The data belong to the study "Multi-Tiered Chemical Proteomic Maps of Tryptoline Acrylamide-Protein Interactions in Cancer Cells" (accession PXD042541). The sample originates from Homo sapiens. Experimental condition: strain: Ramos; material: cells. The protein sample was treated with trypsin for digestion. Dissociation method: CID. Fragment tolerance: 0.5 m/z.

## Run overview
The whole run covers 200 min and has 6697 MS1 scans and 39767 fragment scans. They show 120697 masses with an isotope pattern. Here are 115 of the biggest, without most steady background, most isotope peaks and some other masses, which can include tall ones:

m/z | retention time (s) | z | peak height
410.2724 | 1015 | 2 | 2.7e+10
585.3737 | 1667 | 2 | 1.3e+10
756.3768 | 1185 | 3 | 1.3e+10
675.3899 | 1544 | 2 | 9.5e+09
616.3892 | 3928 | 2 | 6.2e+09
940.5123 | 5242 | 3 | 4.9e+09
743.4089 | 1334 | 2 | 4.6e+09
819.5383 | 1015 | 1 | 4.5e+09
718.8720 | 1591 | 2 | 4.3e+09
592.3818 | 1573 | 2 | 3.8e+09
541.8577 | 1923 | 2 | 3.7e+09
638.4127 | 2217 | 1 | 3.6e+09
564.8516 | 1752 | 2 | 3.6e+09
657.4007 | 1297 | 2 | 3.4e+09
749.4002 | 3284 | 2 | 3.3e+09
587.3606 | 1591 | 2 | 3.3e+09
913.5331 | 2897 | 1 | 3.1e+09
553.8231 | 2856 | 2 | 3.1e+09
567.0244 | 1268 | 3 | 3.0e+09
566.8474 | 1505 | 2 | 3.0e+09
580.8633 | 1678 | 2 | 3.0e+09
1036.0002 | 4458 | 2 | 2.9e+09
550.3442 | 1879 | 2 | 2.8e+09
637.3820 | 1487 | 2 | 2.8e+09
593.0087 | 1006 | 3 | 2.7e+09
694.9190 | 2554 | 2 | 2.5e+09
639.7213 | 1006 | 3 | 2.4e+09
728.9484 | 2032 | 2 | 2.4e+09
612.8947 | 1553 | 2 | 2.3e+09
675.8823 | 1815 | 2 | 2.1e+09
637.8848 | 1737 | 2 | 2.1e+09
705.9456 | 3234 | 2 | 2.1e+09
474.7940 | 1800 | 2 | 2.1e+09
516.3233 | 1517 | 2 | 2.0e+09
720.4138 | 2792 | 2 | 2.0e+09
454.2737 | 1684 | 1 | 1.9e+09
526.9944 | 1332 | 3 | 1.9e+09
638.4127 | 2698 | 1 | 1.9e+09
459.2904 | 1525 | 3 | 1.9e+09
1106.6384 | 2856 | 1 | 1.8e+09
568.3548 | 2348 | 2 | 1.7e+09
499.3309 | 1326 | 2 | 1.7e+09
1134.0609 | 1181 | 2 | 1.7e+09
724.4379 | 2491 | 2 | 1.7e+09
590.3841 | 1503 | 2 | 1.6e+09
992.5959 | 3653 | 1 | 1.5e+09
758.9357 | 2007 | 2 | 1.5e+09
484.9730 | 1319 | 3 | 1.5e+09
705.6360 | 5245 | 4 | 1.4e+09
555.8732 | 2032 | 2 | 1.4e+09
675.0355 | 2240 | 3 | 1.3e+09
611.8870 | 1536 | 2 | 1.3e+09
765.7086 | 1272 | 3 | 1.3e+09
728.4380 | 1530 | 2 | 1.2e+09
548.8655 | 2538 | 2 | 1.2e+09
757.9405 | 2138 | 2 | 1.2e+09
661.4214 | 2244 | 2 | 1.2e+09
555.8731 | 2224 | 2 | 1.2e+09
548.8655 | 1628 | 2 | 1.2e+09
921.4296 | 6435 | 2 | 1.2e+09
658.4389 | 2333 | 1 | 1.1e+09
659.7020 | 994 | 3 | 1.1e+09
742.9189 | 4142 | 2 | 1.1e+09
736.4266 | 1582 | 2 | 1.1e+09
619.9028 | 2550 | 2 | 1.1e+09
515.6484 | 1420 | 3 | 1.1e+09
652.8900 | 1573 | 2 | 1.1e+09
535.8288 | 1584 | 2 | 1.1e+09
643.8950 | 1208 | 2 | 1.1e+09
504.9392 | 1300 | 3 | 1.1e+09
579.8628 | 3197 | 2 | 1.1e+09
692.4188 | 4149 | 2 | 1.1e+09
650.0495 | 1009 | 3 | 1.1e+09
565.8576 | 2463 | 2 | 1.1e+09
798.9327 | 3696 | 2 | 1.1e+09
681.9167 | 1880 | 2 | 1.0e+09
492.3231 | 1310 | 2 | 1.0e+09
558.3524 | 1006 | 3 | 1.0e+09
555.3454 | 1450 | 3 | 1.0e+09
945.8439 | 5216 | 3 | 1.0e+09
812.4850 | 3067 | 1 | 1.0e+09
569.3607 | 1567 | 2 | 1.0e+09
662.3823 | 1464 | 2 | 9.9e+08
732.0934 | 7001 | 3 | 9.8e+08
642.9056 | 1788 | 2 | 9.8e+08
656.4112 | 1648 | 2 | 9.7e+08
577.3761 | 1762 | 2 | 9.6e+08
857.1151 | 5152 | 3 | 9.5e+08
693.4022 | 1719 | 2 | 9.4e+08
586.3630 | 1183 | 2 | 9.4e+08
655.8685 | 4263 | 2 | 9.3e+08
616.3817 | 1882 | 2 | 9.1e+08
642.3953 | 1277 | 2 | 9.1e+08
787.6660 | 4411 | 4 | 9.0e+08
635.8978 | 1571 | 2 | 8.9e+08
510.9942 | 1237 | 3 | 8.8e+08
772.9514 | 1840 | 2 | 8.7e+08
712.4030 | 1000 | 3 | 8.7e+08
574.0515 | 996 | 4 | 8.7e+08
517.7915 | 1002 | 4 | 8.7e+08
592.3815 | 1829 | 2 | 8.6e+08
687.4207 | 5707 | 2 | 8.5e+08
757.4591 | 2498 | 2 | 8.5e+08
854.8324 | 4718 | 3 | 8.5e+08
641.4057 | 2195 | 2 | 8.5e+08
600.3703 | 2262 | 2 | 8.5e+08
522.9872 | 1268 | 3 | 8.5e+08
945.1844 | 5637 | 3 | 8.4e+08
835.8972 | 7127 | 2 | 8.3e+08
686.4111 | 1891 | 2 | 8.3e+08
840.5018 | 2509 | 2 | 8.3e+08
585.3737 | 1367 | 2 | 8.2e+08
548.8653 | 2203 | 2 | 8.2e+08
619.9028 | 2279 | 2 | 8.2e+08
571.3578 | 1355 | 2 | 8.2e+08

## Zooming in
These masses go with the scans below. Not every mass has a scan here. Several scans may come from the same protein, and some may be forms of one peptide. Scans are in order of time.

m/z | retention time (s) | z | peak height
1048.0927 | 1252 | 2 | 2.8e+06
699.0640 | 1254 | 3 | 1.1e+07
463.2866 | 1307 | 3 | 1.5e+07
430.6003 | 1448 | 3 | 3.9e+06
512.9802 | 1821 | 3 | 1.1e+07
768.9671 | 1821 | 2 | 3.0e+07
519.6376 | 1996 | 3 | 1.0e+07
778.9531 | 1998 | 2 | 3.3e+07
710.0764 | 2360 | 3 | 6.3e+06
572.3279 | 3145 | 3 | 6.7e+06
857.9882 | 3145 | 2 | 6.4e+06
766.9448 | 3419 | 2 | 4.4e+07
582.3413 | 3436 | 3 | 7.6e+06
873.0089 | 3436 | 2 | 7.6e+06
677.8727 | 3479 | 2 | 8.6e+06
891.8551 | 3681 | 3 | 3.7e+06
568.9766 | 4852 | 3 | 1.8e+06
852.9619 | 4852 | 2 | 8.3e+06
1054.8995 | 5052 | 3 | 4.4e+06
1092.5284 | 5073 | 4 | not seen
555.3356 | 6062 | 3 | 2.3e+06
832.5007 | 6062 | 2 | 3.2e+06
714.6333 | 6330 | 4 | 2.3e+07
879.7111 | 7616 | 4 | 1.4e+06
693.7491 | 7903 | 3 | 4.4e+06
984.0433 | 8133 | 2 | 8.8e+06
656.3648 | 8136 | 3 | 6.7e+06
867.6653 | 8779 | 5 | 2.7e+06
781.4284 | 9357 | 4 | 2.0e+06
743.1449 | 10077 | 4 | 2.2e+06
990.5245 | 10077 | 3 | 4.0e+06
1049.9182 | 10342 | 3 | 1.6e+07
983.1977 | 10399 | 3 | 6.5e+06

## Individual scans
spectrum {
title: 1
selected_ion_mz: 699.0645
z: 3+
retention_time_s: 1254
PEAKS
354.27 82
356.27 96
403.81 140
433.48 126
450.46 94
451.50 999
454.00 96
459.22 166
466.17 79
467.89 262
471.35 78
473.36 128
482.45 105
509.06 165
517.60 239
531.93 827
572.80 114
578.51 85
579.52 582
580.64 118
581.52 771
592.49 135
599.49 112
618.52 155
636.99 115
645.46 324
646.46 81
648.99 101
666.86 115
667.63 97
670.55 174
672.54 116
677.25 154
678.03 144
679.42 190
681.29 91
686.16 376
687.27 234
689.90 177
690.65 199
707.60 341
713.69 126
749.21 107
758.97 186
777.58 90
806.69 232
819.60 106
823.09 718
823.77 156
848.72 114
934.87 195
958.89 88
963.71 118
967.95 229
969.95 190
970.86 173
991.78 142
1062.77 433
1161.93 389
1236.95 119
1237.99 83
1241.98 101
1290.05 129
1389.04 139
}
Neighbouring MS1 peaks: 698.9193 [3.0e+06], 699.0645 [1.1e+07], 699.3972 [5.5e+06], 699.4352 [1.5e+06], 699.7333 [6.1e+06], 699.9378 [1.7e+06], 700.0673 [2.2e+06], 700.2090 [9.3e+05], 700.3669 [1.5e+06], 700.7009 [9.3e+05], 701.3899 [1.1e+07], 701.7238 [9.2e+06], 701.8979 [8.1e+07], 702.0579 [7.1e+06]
Fragment assignments:
451.50,y1
579.52,y2
707.60,y3
806.69,y4
934.87,y5
517.60,y6^2
433.48,b1
618.52,b3
819.60,b5
963.71,b7
482.45,b7^2
1062.77,b8
531.93,b8^2
1161.93,b9
581.52,b9^2
645.46,b10^2
1389.04,b11
823.09,b13^2
686.16,b11-H2O^2
473.36,b7-H2O^2 or b2-NH3
580.64,y2 13C
Ranked matches:
* [TMTpro]-QGQSNSGVVQVQQK[TMTpro]	confident, 99%
From: Nucleosome-remodeling factor subunit BPTF (BPTF, Q12830)

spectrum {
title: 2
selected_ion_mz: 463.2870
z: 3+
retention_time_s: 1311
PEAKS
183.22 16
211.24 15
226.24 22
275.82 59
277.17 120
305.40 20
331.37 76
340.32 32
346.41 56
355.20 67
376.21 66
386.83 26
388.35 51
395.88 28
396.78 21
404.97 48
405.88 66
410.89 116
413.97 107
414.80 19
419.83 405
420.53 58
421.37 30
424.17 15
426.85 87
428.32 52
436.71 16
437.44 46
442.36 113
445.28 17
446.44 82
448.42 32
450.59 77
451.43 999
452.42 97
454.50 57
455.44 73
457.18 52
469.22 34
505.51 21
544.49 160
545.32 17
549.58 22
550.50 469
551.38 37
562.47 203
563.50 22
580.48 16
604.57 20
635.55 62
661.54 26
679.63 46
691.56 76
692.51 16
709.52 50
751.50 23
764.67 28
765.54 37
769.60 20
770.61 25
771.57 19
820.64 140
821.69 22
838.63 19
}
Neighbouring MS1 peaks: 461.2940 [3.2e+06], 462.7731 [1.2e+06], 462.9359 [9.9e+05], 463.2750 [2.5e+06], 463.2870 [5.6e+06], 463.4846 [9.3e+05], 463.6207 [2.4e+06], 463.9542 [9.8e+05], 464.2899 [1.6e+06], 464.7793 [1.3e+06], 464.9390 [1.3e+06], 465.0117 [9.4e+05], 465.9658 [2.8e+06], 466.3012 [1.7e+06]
Fragment assignments:
451.43,y1
550.50,y2
709.52,b4
410.89,b5-H2O^2 or y5-NH3^2
452.42,y1 13C
Ranked matches:
* [TMTpro]-VFASEVK[TMTpro]	probable, 85%
From: rRNA 2'-O-methyltransferase fibrillarin (FBL, P22087) (or a close relative)

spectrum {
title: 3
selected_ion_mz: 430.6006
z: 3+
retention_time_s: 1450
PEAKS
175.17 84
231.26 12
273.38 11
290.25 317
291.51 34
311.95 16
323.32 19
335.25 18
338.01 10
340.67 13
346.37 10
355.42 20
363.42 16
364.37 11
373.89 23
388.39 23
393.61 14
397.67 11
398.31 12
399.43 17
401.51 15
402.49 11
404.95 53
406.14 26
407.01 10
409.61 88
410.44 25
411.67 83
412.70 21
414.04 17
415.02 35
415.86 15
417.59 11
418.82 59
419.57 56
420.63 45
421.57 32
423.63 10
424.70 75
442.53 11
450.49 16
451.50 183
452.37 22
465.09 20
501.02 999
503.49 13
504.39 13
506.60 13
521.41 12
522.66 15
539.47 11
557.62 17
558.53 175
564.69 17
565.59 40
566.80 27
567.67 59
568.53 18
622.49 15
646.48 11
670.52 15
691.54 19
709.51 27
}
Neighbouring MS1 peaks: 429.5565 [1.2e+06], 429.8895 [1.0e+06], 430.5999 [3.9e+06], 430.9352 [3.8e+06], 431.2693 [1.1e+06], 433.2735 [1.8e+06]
Fragment assignments:
175.17,y1
290.25,y2
501.02,b6^2
558.53,b7^2
Ranked matches:
* [TMTpro]-RIVLVDDR	probable, 90%
From: Phosphoribosylformylglycinamidine synthase (PFAS, O15067)

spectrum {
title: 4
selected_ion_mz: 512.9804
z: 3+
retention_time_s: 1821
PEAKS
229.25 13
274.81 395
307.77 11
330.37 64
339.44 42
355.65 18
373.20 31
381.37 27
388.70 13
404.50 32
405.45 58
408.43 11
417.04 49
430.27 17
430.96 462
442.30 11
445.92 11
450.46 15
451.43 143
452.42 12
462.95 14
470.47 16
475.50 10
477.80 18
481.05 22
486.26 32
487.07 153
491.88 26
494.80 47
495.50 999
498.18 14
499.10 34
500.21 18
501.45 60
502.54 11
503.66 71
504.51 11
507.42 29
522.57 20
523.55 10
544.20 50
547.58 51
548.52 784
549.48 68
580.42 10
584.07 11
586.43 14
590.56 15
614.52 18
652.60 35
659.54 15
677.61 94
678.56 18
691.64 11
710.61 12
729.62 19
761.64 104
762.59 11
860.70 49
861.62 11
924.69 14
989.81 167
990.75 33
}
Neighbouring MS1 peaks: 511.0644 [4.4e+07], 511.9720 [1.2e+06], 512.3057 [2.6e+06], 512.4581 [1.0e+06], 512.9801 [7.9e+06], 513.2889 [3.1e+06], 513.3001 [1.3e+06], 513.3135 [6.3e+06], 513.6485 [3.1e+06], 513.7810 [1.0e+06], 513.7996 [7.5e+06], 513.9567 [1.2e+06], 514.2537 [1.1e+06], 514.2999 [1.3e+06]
Fragment assignments:
451.43,y1
548.52,y2
274.81,y2^2
677.61,y3
339.44,y3^2
404.50,b1
503.66,b2
761.64,b5
381.37,b5^2
860.70,b6
430.96,b6^2
989.81,b7
495.50,b7^2
544.20,b8^2
452.42,y1 13C
504.51,b2 13C
549.48,y2 13C
678.56,y3 13C
762.59,b5 13C
861.62,b6 13C
990.75,b7 13C
Ranked matches:
* [TMTpro]-VVSGNVEPK[TMTpro]	confident, 99%
From: Nucleosome-remodeling factor subunit BPTF (BPTF, Q12830)

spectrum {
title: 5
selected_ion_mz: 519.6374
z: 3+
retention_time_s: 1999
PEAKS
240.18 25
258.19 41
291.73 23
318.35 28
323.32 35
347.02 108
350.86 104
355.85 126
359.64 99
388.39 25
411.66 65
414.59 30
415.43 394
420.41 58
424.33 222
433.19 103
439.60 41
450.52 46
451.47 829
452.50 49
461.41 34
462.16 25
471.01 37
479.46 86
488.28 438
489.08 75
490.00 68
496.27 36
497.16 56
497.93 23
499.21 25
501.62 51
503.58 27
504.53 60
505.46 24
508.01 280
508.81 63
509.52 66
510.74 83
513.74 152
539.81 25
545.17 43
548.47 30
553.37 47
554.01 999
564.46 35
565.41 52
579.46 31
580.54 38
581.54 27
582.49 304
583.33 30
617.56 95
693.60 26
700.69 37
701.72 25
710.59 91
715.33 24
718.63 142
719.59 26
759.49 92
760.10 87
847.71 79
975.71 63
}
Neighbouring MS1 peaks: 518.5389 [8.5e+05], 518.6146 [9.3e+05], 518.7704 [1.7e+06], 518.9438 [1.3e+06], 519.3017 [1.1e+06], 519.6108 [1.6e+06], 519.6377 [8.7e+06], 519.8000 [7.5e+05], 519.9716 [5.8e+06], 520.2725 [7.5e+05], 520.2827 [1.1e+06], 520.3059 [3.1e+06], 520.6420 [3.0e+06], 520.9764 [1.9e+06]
Fragment assignments:
451.47,y1
582.49,y2
710.59,y3
355.85,y3^2
420.41,y4^2
471.01,y5^2
504.53,b2
617.56,b3
718.63,b4
359.64,b4^2
847.71,b5
424.33,b5^2
975.71,b6
488.28,b6^2
554.01,b7^2
564.46,y2-H2O
350.86,b4-H2O^2
415.43,b5-H2O^2
479.46,b6-H2O^2
513.74,parent-H2O^3
452.50,y1 13C
505.46,b2 13C
583.33,y2 13C
719.59,b4 13C
Ranked matches:
* [TMTpro]-AQLTEQMK[TMTpro]	probable, 95%
From: SLIT-ROBO Rho GTPase-activating protein 2 (SRGAP2, O75044) (or a close relative)

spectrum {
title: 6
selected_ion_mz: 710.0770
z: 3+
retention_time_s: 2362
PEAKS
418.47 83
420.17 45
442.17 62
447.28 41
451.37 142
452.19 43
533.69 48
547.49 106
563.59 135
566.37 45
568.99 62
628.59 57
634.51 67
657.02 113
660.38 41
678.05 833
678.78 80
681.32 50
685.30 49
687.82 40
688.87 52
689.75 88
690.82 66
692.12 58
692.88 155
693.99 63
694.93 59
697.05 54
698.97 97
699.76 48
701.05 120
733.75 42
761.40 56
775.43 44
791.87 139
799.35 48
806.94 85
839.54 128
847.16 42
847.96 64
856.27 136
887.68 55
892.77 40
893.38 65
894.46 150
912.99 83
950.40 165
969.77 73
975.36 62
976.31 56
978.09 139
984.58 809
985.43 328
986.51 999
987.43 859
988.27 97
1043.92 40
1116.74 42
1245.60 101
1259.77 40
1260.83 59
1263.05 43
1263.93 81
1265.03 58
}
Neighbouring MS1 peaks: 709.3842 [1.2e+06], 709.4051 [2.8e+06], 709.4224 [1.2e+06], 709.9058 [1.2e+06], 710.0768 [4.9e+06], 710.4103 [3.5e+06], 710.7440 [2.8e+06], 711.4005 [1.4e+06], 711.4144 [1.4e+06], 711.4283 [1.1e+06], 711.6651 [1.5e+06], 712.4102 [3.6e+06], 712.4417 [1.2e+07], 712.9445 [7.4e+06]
Fragment assignments:
451.37,y1
628.59,y5^2
791.87,y7^2
856.27,y8^2
418.47,b1
547.49,b2
1116.74,b6
1245.60,b7
839.54,b8^2
701.05,y6-H2O^2
984.58,b5-H2O
452.19,y1 13C
985.43,b5-H2O 13C
Ranked matches:
* [TMTpro]-LEYYENEK[TMTpro]K[TMTpro]	confident, 98%
From: Insulin receptor substrate 1 (IRS1, P35568)

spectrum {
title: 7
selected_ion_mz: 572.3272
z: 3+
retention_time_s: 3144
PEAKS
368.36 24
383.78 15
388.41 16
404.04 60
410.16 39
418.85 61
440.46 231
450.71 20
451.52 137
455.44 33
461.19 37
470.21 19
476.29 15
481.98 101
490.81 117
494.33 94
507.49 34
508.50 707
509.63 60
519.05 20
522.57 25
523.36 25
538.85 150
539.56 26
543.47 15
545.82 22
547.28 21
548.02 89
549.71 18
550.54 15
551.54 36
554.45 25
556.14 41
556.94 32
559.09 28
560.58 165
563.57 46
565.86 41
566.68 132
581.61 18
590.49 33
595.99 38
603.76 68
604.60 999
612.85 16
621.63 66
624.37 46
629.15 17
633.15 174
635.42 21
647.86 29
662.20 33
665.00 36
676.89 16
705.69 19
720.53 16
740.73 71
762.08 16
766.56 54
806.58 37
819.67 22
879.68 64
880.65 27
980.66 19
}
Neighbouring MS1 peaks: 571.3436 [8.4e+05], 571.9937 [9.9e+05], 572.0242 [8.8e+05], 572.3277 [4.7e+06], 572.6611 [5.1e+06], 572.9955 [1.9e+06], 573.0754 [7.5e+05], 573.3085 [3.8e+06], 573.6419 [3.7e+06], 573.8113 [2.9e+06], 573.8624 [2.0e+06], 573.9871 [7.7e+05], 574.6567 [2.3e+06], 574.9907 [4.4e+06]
Fragment assignments:
451.52,y1
508.50,y2
621.63,y3
635.42,b3
766.56,b4
879.68,b5
440.46,b5^2
980.66,b6
490.81,b6^2
548.02,b7^2
604.60,b8^2
633.15,b9^2
481.98,b6-H2O^2
538.85,b7-H2O^2
566.68,parent-H2O^3
509.63,y2 13C
880.65,b5 13C
Ranked matches:
* [TMTpro]-SNEMITNLGK[TMTpro]	confident, 99%
From: tRNA (guanine(27)-N(2))-dimethyltransferase (TRMT1L, Q7Z2T5)

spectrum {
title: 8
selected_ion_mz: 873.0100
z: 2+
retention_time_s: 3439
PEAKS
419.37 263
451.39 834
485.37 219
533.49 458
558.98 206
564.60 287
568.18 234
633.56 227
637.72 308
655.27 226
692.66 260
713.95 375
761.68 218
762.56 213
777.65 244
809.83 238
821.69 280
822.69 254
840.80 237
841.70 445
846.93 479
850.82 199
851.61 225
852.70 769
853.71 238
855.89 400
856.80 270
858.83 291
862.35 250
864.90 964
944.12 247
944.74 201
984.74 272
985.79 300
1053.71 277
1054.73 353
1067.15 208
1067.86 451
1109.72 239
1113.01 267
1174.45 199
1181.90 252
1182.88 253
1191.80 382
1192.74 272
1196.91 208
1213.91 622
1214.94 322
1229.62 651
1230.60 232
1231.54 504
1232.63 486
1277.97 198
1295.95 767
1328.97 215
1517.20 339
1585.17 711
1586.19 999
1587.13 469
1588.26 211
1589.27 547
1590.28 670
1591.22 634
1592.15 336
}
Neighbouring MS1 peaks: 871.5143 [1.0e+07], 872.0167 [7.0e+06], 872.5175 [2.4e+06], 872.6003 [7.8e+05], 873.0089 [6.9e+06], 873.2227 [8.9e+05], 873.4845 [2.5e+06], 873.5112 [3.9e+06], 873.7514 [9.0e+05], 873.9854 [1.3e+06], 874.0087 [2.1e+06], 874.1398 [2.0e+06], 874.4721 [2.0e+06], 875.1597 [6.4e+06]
Fragment assignments:
451.39,y1
564.60,y2
692.66,y3
821.69,y4
984.74,y5
1213.91,y7
419.37,b1
633.56,b3
761.68,b4
1053.71,b6
1214.94,y7 13C
Ranked matches:
* [TMTpro]-NLTQYEQLK[TMTpro]	confident, 99%
From: mRNA-decapping enzyme 1B (DCP1B, Q8IZD4)

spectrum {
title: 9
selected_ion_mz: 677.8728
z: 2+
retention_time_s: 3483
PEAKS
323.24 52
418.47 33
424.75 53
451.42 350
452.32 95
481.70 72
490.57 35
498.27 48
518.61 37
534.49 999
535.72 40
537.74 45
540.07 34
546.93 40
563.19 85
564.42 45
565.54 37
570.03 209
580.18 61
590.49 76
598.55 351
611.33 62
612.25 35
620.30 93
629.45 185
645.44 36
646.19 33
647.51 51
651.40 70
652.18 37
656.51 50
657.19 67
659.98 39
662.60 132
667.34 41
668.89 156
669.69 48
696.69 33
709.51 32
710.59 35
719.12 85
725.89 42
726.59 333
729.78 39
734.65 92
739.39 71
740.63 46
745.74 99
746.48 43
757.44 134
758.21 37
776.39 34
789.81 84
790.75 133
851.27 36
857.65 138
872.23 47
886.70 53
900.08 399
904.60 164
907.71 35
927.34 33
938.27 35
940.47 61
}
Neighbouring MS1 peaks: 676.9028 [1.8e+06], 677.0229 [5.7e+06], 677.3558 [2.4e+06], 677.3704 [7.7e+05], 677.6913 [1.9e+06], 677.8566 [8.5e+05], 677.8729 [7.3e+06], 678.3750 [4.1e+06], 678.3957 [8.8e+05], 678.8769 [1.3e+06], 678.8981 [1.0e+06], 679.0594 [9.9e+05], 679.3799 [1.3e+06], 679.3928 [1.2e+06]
Fragment assignments:
451.42,y1
598.55,y2
726.59,y3
857.65,y4
534.49,y6^2
570.03,y7^2
629.45,b6
757.44,b7
904.60,b8
709.51,y3-NH3
611.33,b6-H2O
739.39,b7-H2O
668.89,parent-H2O^2
452.32,y1 13C
Ranked matches:
* TDAPLMQFK[TMTpro]	confident, 99%
From: tRNA (guanine(27)-N(2))-dimethyltransferase (TRMT1L, Q7Z2T5)

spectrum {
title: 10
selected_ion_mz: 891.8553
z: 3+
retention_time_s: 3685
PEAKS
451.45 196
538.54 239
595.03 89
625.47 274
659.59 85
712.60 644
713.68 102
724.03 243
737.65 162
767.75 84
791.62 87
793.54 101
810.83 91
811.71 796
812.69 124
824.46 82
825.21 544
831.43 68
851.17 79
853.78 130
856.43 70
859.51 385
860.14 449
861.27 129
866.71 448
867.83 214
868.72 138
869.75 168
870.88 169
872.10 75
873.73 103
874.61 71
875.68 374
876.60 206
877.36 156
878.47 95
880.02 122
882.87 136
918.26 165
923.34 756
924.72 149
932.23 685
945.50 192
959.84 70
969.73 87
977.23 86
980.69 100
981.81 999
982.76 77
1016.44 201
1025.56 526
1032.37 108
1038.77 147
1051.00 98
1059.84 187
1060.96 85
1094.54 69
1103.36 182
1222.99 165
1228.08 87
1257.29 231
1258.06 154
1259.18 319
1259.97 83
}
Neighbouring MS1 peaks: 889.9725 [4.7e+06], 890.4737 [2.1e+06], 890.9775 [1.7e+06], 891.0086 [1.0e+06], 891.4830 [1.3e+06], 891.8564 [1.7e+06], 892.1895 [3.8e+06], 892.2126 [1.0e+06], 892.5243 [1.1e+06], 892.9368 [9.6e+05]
Fragment assignments:
451.45,y1
538.54,y2
625.47,y3
712.60,y4
811.71,y5
924.72,y6
737.65,b1
595.03,b5^2
659.59,b6^2
724.03,b7^2
767.75,b8^2
825.21,b9^2
875.68,b10^2
932.23,b11^2
981.81,b12^2
793.54,y5-H2O
866.71,b10-H2O^2
923.34,b11-H2O^2
1016.44,b13-H2O^2
1059.84,b14-H2O^2
1103.36,b15-H2O^2
1025.56,y7 or b13^2
713.68,y4 13C
812.69,y5 13C
Ranked matches:
* [TMTpro]-K[TMTpro]PLIQEESDTIVSSSK[TMTpro]	confident, 99%
From: Nucleosome-remodeling factor subunit BPTF (BPTF, Q12830)

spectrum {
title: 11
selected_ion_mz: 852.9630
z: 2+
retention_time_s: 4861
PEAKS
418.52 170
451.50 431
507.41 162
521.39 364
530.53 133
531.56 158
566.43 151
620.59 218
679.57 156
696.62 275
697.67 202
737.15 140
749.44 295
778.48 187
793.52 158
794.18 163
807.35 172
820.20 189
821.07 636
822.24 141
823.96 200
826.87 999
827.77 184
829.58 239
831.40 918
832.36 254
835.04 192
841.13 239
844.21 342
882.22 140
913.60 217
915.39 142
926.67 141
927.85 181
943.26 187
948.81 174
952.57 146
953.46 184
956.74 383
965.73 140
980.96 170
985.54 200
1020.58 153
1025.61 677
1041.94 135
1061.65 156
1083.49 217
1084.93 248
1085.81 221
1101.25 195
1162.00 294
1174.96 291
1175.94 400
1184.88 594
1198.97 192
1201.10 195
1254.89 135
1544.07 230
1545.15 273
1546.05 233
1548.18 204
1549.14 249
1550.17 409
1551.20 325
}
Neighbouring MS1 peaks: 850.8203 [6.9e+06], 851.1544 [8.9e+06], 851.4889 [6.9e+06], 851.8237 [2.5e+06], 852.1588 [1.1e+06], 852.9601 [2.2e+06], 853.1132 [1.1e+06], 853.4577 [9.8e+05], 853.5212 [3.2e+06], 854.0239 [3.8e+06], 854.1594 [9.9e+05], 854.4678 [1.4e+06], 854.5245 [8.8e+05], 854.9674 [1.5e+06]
Fragment assignments:
956.74,y8
1184.88,y10
521.39,b2
620.59,b3
749.44,b4
1020.58,b7
778.48,a5
844.21,parent-H2O^2
Ranked matches:
* [TMTpro]-TDVEGTLFVYTR	probable, 90%
From: mRNA-decapping enzyme 1B (DCP1B, Q8IZD4)

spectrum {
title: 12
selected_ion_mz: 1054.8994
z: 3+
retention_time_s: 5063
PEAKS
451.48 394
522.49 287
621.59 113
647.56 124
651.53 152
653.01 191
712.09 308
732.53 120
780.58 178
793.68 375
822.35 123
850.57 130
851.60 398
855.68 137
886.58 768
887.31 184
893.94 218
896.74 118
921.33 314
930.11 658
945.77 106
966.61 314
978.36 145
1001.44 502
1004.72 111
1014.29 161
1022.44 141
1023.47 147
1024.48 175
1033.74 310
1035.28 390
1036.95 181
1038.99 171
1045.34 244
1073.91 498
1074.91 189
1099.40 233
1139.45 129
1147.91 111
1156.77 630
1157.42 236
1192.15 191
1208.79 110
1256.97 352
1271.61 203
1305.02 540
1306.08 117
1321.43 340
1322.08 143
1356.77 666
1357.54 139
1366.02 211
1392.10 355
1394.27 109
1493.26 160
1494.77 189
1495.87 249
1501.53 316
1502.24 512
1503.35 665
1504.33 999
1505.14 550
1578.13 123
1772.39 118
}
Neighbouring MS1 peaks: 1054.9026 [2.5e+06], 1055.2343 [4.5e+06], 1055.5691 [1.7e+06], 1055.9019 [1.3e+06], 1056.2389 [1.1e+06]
Fragment assignments:
451.48,y1
522.49,y2
651.53,y3
780.58,y4
851.60,y5
966.61,y6
653.01,y9^2
1366.02,y18^2
732.53,b3
647.56,b5^2
712.09,b6^2
793.68,b7^2
822.35,b8^2
886.58,b9^2
930.11,b10^2
1035.28,b12^2
1099.40,b13^2
1156.77,b14^2
1192.15,b15^2
1256.97,b16^2
1321.43,b17^2
1356.77,b18^2
921.33,b10-H2O^2
1147.91,b14-H2O^2 or b4-NH3
Ranked matches:
* [TMTpro]-QWLK[TMTpro]EEYGESPLQDAEEAK[TMTpro]	confident, 99%
From: Dual specificity protein phosphatase 22 (DUSP22, Q9NRW4)

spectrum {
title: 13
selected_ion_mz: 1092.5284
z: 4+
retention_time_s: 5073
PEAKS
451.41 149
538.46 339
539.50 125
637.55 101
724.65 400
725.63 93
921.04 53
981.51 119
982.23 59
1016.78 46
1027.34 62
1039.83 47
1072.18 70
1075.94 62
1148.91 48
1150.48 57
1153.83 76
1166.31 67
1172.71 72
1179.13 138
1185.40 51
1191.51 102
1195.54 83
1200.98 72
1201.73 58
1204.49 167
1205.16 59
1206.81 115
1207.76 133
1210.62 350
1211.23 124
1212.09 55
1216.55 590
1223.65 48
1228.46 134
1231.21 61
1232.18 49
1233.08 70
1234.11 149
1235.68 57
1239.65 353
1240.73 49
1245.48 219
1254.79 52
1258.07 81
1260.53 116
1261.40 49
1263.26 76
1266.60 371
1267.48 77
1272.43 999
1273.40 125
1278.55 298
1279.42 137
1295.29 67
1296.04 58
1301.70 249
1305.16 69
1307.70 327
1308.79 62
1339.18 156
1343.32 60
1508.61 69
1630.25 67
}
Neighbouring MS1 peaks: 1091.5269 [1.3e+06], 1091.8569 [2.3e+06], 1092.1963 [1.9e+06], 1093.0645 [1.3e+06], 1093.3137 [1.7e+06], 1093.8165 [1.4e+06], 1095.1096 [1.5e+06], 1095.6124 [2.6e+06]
Fragment assignments: none made
Ranked matches: unidentified

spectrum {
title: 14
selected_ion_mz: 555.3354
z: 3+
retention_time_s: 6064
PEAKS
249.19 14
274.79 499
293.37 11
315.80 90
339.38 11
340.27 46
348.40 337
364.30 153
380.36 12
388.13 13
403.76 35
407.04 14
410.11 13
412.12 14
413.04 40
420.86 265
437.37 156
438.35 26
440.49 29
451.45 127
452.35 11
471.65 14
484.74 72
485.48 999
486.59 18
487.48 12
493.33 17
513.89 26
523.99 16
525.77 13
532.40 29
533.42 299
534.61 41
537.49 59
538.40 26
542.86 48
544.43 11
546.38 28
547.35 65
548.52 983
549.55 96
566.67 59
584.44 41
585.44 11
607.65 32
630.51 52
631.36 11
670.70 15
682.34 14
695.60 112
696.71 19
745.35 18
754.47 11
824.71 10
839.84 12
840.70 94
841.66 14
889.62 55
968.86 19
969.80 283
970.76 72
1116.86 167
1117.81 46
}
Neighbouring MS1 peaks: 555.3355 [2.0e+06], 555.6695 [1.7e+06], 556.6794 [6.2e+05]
Fragment assignments:
451.45,y1
548.52,y2
274.79,y2^2
695.60,y3
348.40,y3^2
413.04,y4^2
566.67,y7^2
533.42,b2
630.51,b3
315.80,b3^2
364.30,b4^2
840.70,b5
420.86,b5^2
969.80,b6
485.48,b6^2
1116.86,b7
607.65,b8^2
452.35,y1 13C
534.61,b2 13C
549.55,y2 13C
631.36,b3 13C
696.71,y3 13C
841.66,b5 13C
970.76,b6 13C
1117.81,b7 13C
Ranked matches:
* [TMTpro]-DIPPLEFPK[TMTpro]	confident, 99%
From: Nucleosome-remodeling factor subunit BPTF (BPTF, Q12830)

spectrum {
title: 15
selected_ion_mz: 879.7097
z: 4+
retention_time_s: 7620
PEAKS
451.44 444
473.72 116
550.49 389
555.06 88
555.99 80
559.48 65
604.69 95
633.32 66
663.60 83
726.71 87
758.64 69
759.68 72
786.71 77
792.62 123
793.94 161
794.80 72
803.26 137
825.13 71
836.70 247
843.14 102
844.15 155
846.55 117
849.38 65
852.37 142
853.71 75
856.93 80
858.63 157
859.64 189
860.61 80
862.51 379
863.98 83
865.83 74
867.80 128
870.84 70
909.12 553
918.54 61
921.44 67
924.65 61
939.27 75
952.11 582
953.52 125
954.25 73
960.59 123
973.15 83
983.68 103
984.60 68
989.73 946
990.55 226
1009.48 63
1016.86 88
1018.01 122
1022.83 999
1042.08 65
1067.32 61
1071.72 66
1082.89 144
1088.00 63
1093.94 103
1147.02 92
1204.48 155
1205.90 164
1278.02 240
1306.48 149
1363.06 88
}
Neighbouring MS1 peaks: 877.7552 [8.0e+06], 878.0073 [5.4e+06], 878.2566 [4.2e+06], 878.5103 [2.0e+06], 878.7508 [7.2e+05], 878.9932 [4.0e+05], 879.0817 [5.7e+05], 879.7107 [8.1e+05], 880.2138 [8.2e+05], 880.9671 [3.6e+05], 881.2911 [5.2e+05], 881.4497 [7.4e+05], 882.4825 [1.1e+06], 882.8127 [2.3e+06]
Fragment assignments:
451.44,y1
550.49,y2
663.60,y3
792.62,y4
633.32,b3
793.94,b12^2
953.52,b14^2
1018.01,b15^2
1147.02,b17^2
1204.48,b18^2
1278.02,b19^2
1306.48,b20^2
1363.06,b21^2
1082.89,y15^2 or b16^2
Ranked matches:
* [TMTpro]-EAQFGTTAEIYAYREEQDFGIEIVK[TMTpro]	confident, 99%
From: Protein cereblon (CRBN, Q96SW2)

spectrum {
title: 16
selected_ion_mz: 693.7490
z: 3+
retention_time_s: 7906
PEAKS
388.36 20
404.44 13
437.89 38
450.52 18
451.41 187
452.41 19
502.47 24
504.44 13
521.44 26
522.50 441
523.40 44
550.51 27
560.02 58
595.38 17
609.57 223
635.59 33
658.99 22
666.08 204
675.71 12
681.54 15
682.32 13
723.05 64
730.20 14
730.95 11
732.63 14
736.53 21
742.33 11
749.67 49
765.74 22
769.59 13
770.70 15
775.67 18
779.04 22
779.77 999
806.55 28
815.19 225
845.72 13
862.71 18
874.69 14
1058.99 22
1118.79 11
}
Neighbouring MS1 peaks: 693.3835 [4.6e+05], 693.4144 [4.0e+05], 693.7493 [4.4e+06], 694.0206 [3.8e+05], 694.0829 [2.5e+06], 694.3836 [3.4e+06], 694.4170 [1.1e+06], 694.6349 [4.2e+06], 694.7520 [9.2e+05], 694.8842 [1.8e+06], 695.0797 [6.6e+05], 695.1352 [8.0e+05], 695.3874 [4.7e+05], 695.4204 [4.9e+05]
Fragment assignments:
451.41,y1
522.50,y2
635.59,y3
749.67,y4
437.89,b6^2
502.47,b7^2
560.02,b8^2
609.57,b9^2
666.08,b10^2
723.05,b11^2
779.77,b12^2
815.19,b13^2
452.41,y1 13C
523.40,y2 13C
Ranked matches:
* [TMTpro]-VATQAVEDVLNIAK[TMTpro]	confident, 99%
From: NAD kinase 2, mitochondrial (NADK2, Q4G0N4)

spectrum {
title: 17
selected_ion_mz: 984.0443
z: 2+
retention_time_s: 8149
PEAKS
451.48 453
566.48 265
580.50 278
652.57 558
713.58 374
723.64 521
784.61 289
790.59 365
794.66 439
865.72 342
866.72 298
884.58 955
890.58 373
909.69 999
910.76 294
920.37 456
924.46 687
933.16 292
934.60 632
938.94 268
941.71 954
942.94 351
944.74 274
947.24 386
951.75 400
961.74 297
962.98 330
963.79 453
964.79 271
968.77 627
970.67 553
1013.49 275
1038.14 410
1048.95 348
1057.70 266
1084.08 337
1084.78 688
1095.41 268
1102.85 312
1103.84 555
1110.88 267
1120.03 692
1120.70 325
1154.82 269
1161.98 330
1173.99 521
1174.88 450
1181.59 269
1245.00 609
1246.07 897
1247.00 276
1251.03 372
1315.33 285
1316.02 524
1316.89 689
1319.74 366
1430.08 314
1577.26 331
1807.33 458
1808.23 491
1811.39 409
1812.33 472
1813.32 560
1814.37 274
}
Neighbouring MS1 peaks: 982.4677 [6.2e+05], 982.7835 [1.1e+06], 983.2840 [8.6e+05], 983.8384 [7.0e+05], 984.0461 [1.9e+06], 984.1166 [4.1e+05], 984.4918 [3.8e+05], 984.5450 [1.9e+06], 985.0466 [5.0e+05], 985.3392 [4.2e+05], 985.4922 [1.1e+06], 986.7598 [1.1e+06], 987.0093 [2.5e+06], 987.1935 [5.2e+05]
Fragment assignments:
1102.85,y9
1173.99,y10
1245.00,y11
1316.02,y12
652.57,b3
723.64,b4
794.66,b5
865.72,b6
961.74,b7-H2O
1174.88,y10 13C
Ranked matches:
* [TMTpro]-SFLAAANEEILESIR	probable, 90%
From: Nucleosome-remodeling factor subunit BPTF (BPTF, Q12830)

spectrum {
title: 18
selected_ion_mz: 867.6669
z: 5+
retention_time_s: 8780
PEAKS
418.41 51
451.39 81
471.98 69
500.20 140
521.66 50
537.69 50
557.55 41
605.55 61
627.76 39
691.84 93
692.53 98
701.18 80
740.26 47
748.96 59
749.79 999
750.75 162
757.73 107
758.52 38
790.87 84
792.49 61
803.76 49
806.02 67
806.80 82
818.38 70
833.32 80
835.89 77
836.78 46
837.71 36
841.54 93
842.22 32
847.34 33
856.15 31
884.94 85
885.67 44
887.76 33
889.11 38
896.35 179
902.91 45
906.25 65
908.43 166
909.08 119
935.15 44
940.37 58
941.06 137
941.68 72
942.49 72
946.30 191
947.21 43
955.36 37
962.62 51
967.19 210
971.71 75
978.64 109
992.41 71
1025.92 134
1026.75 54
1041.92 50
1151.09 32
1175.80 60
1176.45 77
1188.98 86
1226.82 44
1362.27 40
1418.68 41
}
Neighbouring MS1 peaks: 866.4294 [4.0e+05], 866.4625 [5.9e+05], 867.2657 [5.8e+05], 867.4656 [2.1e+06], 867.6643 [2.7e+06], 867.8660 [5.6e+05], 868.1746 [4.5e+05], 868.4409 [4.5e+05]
Fragment assignments:
451.39,y1
749.79,y8^2
806.02,y9^2
841.54,y10^2
941.68,y12^2
418.41,b1
885.67,b5
1025.92,b15^2
1175.80,b17^2
757.73,b4 or b11^2
Ranked matches:
* [TMTpro]-LPELQGVETELC[Carbamidomethyl]YNVNWTAEALPSAEETK[TMTpro]K[TMTpro] at M+2	probable, 90%
* [TMTpro]-LPELQGVETELC[Carbamidomethyl]YN[Deamidated]VNWTAEALPSAEETK[TMTpro]K[TMTpro] at M+1	unlikely, 5%
Either deamidation, or the instrument picked a heavier isotope.
From: Phosphoribosylformylglycinamidine synthase (PFAS, O15067)

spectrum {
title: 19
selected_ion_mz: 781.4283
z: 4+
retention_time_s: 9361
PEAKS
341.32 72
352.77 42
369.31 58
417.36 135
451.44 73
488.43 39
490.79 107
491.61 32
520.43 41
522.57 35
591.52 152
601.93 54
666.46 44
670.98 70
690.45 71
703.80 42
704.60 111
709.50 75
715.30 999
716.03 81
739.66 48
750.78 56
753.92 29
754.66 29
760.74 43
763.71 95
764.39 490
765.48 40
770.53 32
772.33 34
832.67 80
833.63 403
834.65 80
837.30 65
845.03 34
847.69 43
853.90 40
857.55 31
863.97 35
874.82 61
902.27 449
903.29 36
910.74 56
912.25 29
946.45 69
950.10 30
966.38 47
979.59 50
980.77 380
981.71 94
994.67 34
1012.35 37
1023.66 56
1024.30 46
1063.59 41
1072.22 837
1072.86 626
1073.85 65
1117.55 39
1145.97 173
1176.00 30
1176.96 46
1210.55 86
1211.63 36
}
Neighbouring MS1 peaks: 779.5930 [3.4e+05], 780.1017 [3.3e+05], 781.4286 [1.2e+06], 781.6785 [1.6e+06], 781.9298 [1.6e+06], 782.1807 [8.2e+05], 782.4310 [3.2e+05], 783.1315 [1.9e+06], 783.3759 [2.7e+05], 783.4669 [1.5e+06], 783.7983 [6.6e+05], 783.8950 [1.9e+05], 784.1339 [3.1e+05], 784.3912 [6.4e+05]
Fragment assignments:
902.27,y13^2
966.38,y14^2
1023.66,y15^2
1072.22,y16^2
715.30,y16^3
1145.97,y17^2
764.39,y17^3
1210.55,y18^2
520.43,b2
591.52,b3
704.60,b4
833.63,b5
417.36,b5^2
980.77,b6
490.79,b6^2
834.65,b5 13C
981.71,b6 13C
Ranked matches:
* [TMTpro]-SQALEFPDQPDIAEDLK[TMTpro]DLITR	confident, 99%
From: Calcium/calmodulin-dependent protein kinase kinase 2 (CAMKK2, Q96RR4)

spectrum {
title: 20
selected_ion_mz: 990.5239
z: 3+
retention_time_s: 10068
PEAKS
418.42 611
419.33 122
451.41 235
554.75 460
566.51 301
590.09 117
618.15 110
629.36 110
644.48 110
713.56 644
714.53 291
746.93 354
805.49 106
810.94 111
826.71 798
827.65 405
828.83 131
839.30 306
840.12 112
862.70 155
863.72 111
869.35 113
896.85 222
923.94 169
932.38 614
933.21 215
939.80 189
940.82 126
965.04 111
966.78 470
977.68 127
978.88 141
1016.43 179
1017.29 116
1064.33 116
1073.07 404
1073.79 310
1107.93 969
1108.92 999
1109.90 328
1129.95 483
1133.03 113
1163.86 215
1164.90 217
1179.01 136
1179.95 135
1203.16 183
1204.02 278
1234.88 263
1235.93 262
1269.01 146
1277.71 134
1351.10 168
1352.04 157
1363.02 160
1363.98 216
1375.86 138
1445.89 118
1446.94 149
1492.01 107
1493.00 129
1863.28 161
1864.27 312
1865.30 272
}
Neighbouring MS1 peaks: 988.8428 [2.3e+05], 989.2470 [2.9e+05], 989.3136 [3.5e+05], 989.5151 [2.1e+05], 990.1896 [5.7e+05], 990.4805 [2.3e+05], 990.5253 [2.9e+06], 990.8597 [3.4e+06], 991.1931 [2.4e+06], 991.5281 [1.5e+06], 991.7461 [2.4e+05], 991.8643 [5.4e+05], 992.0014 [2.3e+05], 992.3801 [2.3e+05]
Fragment assignments:
451.41,y1
566.51,y2
713.56,y3
826.71,y4
939.80,y5
1107.93,y7
554.75,y7^2
590.09,y8^2
418.42,b1
644.48,b3
862.70,b5
977.68,b6
1234.88,b8
618.15,b8^2
1492.01,b10
839.30,b12^2
896.85,b13^2
932.38,b14^2
1016.43,b16^2
1163.86,y18^2 or b7
419.33,b1 13C
714.53,y3 13C
827.65,y4 13C
863.72,b5 13C
940.82,y5 13C
Ranked matches:
* [TMTpro]-LPEFADWAQEQGDAPAILFDK[TMTpro]	confident, 99%
From: HLA class II histocompatibility antigen, DM alpha chain (HLA-DMA, P28067)

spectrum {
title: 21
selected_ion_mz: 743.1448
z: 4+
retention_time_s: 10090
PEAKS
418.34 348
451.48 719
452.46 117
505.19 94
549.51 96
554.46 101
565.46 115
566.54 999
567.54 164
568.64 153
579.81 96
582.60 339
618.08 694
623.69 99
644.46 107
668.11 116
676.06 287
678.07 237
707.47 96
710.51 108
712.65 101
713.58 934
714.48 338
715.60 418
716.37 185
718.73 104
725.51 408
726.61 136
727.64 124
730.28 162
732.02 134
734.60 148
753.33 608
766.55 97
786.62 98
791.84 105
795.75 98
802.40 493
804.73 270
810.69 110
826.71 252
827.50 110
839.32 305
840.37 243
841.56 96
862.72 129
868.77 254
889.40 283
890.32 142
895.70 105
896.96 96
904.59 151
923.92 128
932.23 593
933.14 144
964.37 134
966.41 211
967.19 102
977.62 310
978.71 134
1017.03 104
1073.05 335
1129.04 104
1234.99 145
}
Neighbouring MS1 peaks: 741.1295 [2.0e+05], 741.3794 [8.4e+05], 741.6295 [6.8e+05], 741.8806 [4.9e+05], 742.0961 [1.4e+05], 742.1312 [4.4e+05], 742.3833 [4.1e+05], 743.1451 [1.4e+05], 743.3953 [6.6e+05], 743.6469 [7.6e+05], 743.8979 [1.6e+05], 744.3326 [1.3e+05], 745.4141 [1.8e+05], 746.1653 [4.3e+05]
The same neutral mass as scan 20, at another charge and at about the same time. Recurring here: scan 20's b8^2, b12^2, b14^2, y1, y2, y3, y4 and y7^2.
Fragment assignments:
451.48,y1
566.54,y2
713.58,y3
826.71,y4
554.46,y7^2
676.06,y10^2
804.73,y12^2
868.77,y13^2
418.34,b1
644.46,b3
862.72,b5
977.62,b6
582.60,b7^2
618.08,b8^2
810.69,b11^2
839.32,b12^2
932.23,b14^2
549.51,y2-NH3
452.46,y1 13C
567.54,y2 13C
714.48,y3 13C
978.71,b6 13C
Ranked matches:
* [TMTpro]-LPEFADWAQEQGDAPAILFDK[TMTpro]	confident, 99%
From: HLA class II histocompatibility antigen, DM alpha chain (HLA-DMA, P28067)

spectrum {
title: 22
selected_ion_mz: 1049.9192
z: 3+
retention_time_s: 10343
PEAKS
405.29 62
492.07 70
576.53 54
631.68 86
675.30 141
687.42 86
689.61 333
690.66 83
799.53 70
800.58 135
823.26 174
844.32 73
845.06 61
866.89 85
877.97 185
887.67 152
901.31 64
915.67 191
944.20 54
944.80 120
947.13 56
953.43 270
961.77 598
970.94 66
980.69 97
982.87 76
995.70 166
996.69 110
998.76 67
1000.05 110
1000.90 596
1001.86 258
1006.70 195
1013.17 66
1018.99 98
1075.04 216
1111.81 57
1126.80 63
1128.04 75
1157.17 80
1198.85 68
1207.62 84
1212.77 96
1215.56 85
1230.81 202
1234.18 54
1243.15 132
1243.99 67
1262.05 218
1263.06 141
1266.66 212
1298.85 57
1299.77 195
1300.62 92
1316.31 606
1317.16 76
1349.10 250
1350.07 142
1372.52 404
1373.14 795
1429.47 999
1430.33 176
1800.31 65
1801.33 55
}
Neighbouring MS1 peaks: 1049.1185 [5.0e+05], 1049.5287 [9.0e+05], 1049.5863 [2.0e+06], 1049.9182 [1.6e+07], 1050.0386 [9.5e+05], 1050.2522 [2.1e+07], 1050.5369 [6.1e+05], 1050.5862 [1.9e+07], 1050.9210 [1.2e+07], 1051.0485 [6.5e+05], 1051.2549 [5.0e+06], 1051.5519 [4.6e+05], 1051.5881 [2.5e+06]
Fragment assignments:
405.29,y3
1262.05,y8
631.68,y8^2
1349.10,y9
675.30,y9^2
1075.04,y16^2
576.53,b3
689.61,b4
887.67,b6
1000.90,b7
1212.77,b9
844.32,b13^2
1800.31,b14
944.20,b15^2
1266.66,b18^2
1372.52,b20^2
982.87,b7-H2O
690.66,b4 13C
1001.86,b7 13C
1263.06,y8 13C
1350.07,y9 13C
1801.33,b14 13C
Ranked matches:
* [TMTpro]-SALLPTIPDTEDEISPDK[TMTpro]VILC[Carbamidomethyl]L	probable, 90%
From: Protein cereblon (CRBN, Q96SW2)

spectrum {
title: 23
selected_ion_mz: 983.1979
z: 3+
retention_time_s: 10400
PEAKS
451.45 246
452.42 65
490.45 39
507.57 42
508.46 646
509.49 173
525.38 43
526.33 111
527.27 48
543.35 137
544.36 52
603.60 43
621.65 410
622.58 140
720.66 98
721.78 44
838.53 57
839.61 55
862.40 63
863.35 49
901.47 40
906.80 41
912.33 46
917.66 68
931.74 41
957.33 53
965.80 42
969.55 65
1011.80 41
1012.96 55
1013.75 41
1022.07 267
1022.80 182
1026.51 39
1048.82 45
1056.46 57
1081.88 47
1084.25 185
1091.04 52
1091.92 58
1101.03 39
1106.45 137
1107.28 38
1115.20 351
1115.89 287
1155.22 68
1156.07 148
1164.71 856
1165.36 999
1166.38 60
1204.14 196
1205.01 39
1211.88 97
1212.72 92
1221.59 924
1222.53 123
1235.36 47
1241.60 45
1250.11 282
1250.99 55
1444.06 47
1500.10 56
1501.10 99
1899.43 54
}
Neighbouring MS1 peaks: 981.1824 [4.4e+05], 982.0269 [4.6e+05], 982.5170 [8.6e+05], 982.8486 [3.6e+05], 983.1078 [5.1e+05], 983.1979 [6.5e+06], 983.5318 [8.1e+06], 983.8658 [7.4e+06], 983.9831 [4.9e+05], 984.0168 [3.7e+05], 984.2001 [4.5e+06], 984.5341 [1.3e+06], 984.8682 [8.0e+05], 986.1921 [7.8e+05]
Fragment assignments:
451.45,y1
508.46,y2
621.65,y3
720.66,y4
906.80,y5
1106.45,y17^2
543.35,b6
838.53,b9
957.33,b19^2
490.45,y2-H2O
603.60,y3-H2O
526.33,b6-NH3
1211.88,b23-H2O^2
452.42,y1 13C
509.49,y2 13C
527.27,b6-NH3 13C
544.36,b6 13C
622.58,y3 13C
721.78,y4 13C
Ranked matches:
* NGQGDAPPTPLPTPVDLELEWVLGK[TMTpro]	probable, 90%
From: Phosphoribosylformylglycinamidine synthase (PFAS, O15067)

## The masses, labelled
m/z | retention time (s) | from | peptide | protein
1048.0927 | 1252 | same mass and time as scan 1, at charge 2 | [TMTpro]-QGQSNSGVVQVQQK[TMTpro] | BPTF
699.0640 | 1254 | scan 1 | [TMTpro]-QGQSNSGVVQVQQK[TMTpro] | BPTF
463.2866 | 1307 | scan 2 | [TMTpro]-VFASEVK[TMTpro] | FBL (or a close relative)
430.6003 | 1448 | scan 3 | [TMTpro]-RIVLVDDR | PFAS
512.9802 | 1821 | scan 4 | [TMTpro]-VVSGNVEPK[TMTpro] | BPTF
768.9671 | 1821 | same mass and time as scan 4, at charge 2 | [TMTpro]-VVSGNVEPK[TMTpro] | BPTF
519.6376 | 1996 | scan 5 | [TMTpro]-AQLTEQMK[TMTpro] | SRGAP2 (or a close relative)
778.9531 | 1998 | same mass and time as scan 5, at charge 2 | [TMTpro]-AQLTEQMK[TMTpro] | SRGAP2 (or a close relative)
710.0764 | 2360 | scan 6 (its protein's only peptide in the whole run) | [TMTpro]-LEYYENEK[TMTpro]K[TMTpro] | IRS1 (rests on one peptide)
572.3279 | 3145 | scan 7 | [TMTpro]-SNEMITNLGK[TMTpro] | TRMT1L
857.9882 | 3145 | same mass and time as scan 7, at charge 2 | [TMTpro]-SNEMITNLGK[TMTpro] | TRMT1L
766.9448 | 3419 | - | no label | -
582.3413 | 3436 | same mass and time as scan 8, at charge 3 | [TMTpro]-NLTQYEQLK[TMTpro] | DCP1B
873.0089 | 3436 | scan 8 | [TMTpro]-NLTQYEQLK[TMTpro] | DCP1B
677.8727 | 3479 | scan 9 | TDAPLMQFK[TMTpro] | TRMT1L
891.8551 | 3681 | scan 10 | [TMTpro]-K[TMTpro]PLIQEESDTIVSSSK[TMTpro] | BPTF
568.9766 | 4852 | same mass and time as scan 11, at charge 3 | [TMTpro]-TDVEGTLFVYTR | DCP1B
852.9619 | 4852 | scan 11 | [TMTpro]-TDVEGTLFVYTR | DCP1B
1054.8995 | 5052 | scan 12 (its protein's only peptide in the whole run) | [TMTpro]-QWLK[TMTpro]EEYGESPLQDAEEAK[TMTpro] | DUSP22 (rests on one peptide)
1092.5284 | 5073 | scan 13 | no label | -
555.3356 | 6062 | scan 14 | [TMTpro]-DIPPLEFPK[TMTpro] | BPTF
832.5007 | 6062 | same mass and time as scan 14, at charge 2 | [TMTpro]-DIPPLEFPK[TMTpro] | BPTF
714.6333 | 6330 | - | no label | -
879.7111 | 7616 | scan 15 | [TMTpro]-EAQFGTTAEIYAYREEQDFGIEIVK[TMTpro] | CRBN
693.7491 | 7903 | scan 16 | [TMTpro]-VATQAVEDVLNIAK[TMTpro] | NADK2
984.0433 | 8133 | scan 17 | [TMTpro]-SFLAAANEEILESIR | BPTF
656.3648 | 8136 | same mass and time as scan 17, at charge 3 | [TMTpro]-SFLAAANEEILESIR | BPTF
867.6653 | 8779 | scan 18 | [TMTpro]-LPELQGVETELC[Carbamidomethyl]YNVNWTAEALPSAEETK[TMTpro]K[TMTpro] at M+2 | PFAS
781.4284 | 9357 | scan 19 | [TMTpro]-SQALEFPDQPDIAEDLK[TMTpro]DLITR | CAMKK2
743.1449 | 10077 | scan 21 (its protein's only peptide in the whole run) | [TMTpro]-LPEFADWAQEQGDAPAILFDK[TMTpro] | HLA-DMA (rests on one peptide)
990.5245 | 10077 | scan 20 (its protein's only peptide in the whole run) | [TMTpro]-LPEFADWAQEQGDAPAILFDK[TMTpro] | HLA-DMA (rests on one peptide)
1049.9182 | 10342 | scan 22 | [TMTpro]-SALLPTIPDTEDEISPDK[TMTpro]VILC[Carbamidomethyl]L | CRBN
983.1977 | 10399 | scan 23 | NGQGDAPPTPLPTPVDLELEWVLGK[TMTpro] | PFAS

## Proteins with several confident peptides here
- Scans 1, 4, 10, 14 and 17: 5 peptides of Nucleosome-remodeling factor subunit BPTF (BPTF, Q12830). These scans cover residues 223-231, 547-561, 1361-1376, 1557-1565 and 2120-2133 of its 3046 residues.
- Scans 3, 18 and 23: 3 peptides of Phosphoribosylformylglycinamidine synthase (PFAS, O15067). These scans cover residues 30-59, 597-604 and 611-635 of its 1338 residues.
- Scans 7 and 9: 2 peptides of tRNA (guanine(27)-N(2))-dimethyltransferase (TRMT1L, Q7Z2T5). These scans cover residues 612-621 and 677-685 of its 733 residues.
- Scans 8 and 11: 2 peptides of mRNA-decapping enzyme 1B (DCP1B, Q8IZD4). These scans cover residues 53-64 and 129-137 of its 617 residues.
- Scans 15 and 22: 2 peptides of Protein cereblon (CRBN, Q96SW2). These scans cover residues 132-156 and 420-442 of its 442 residues.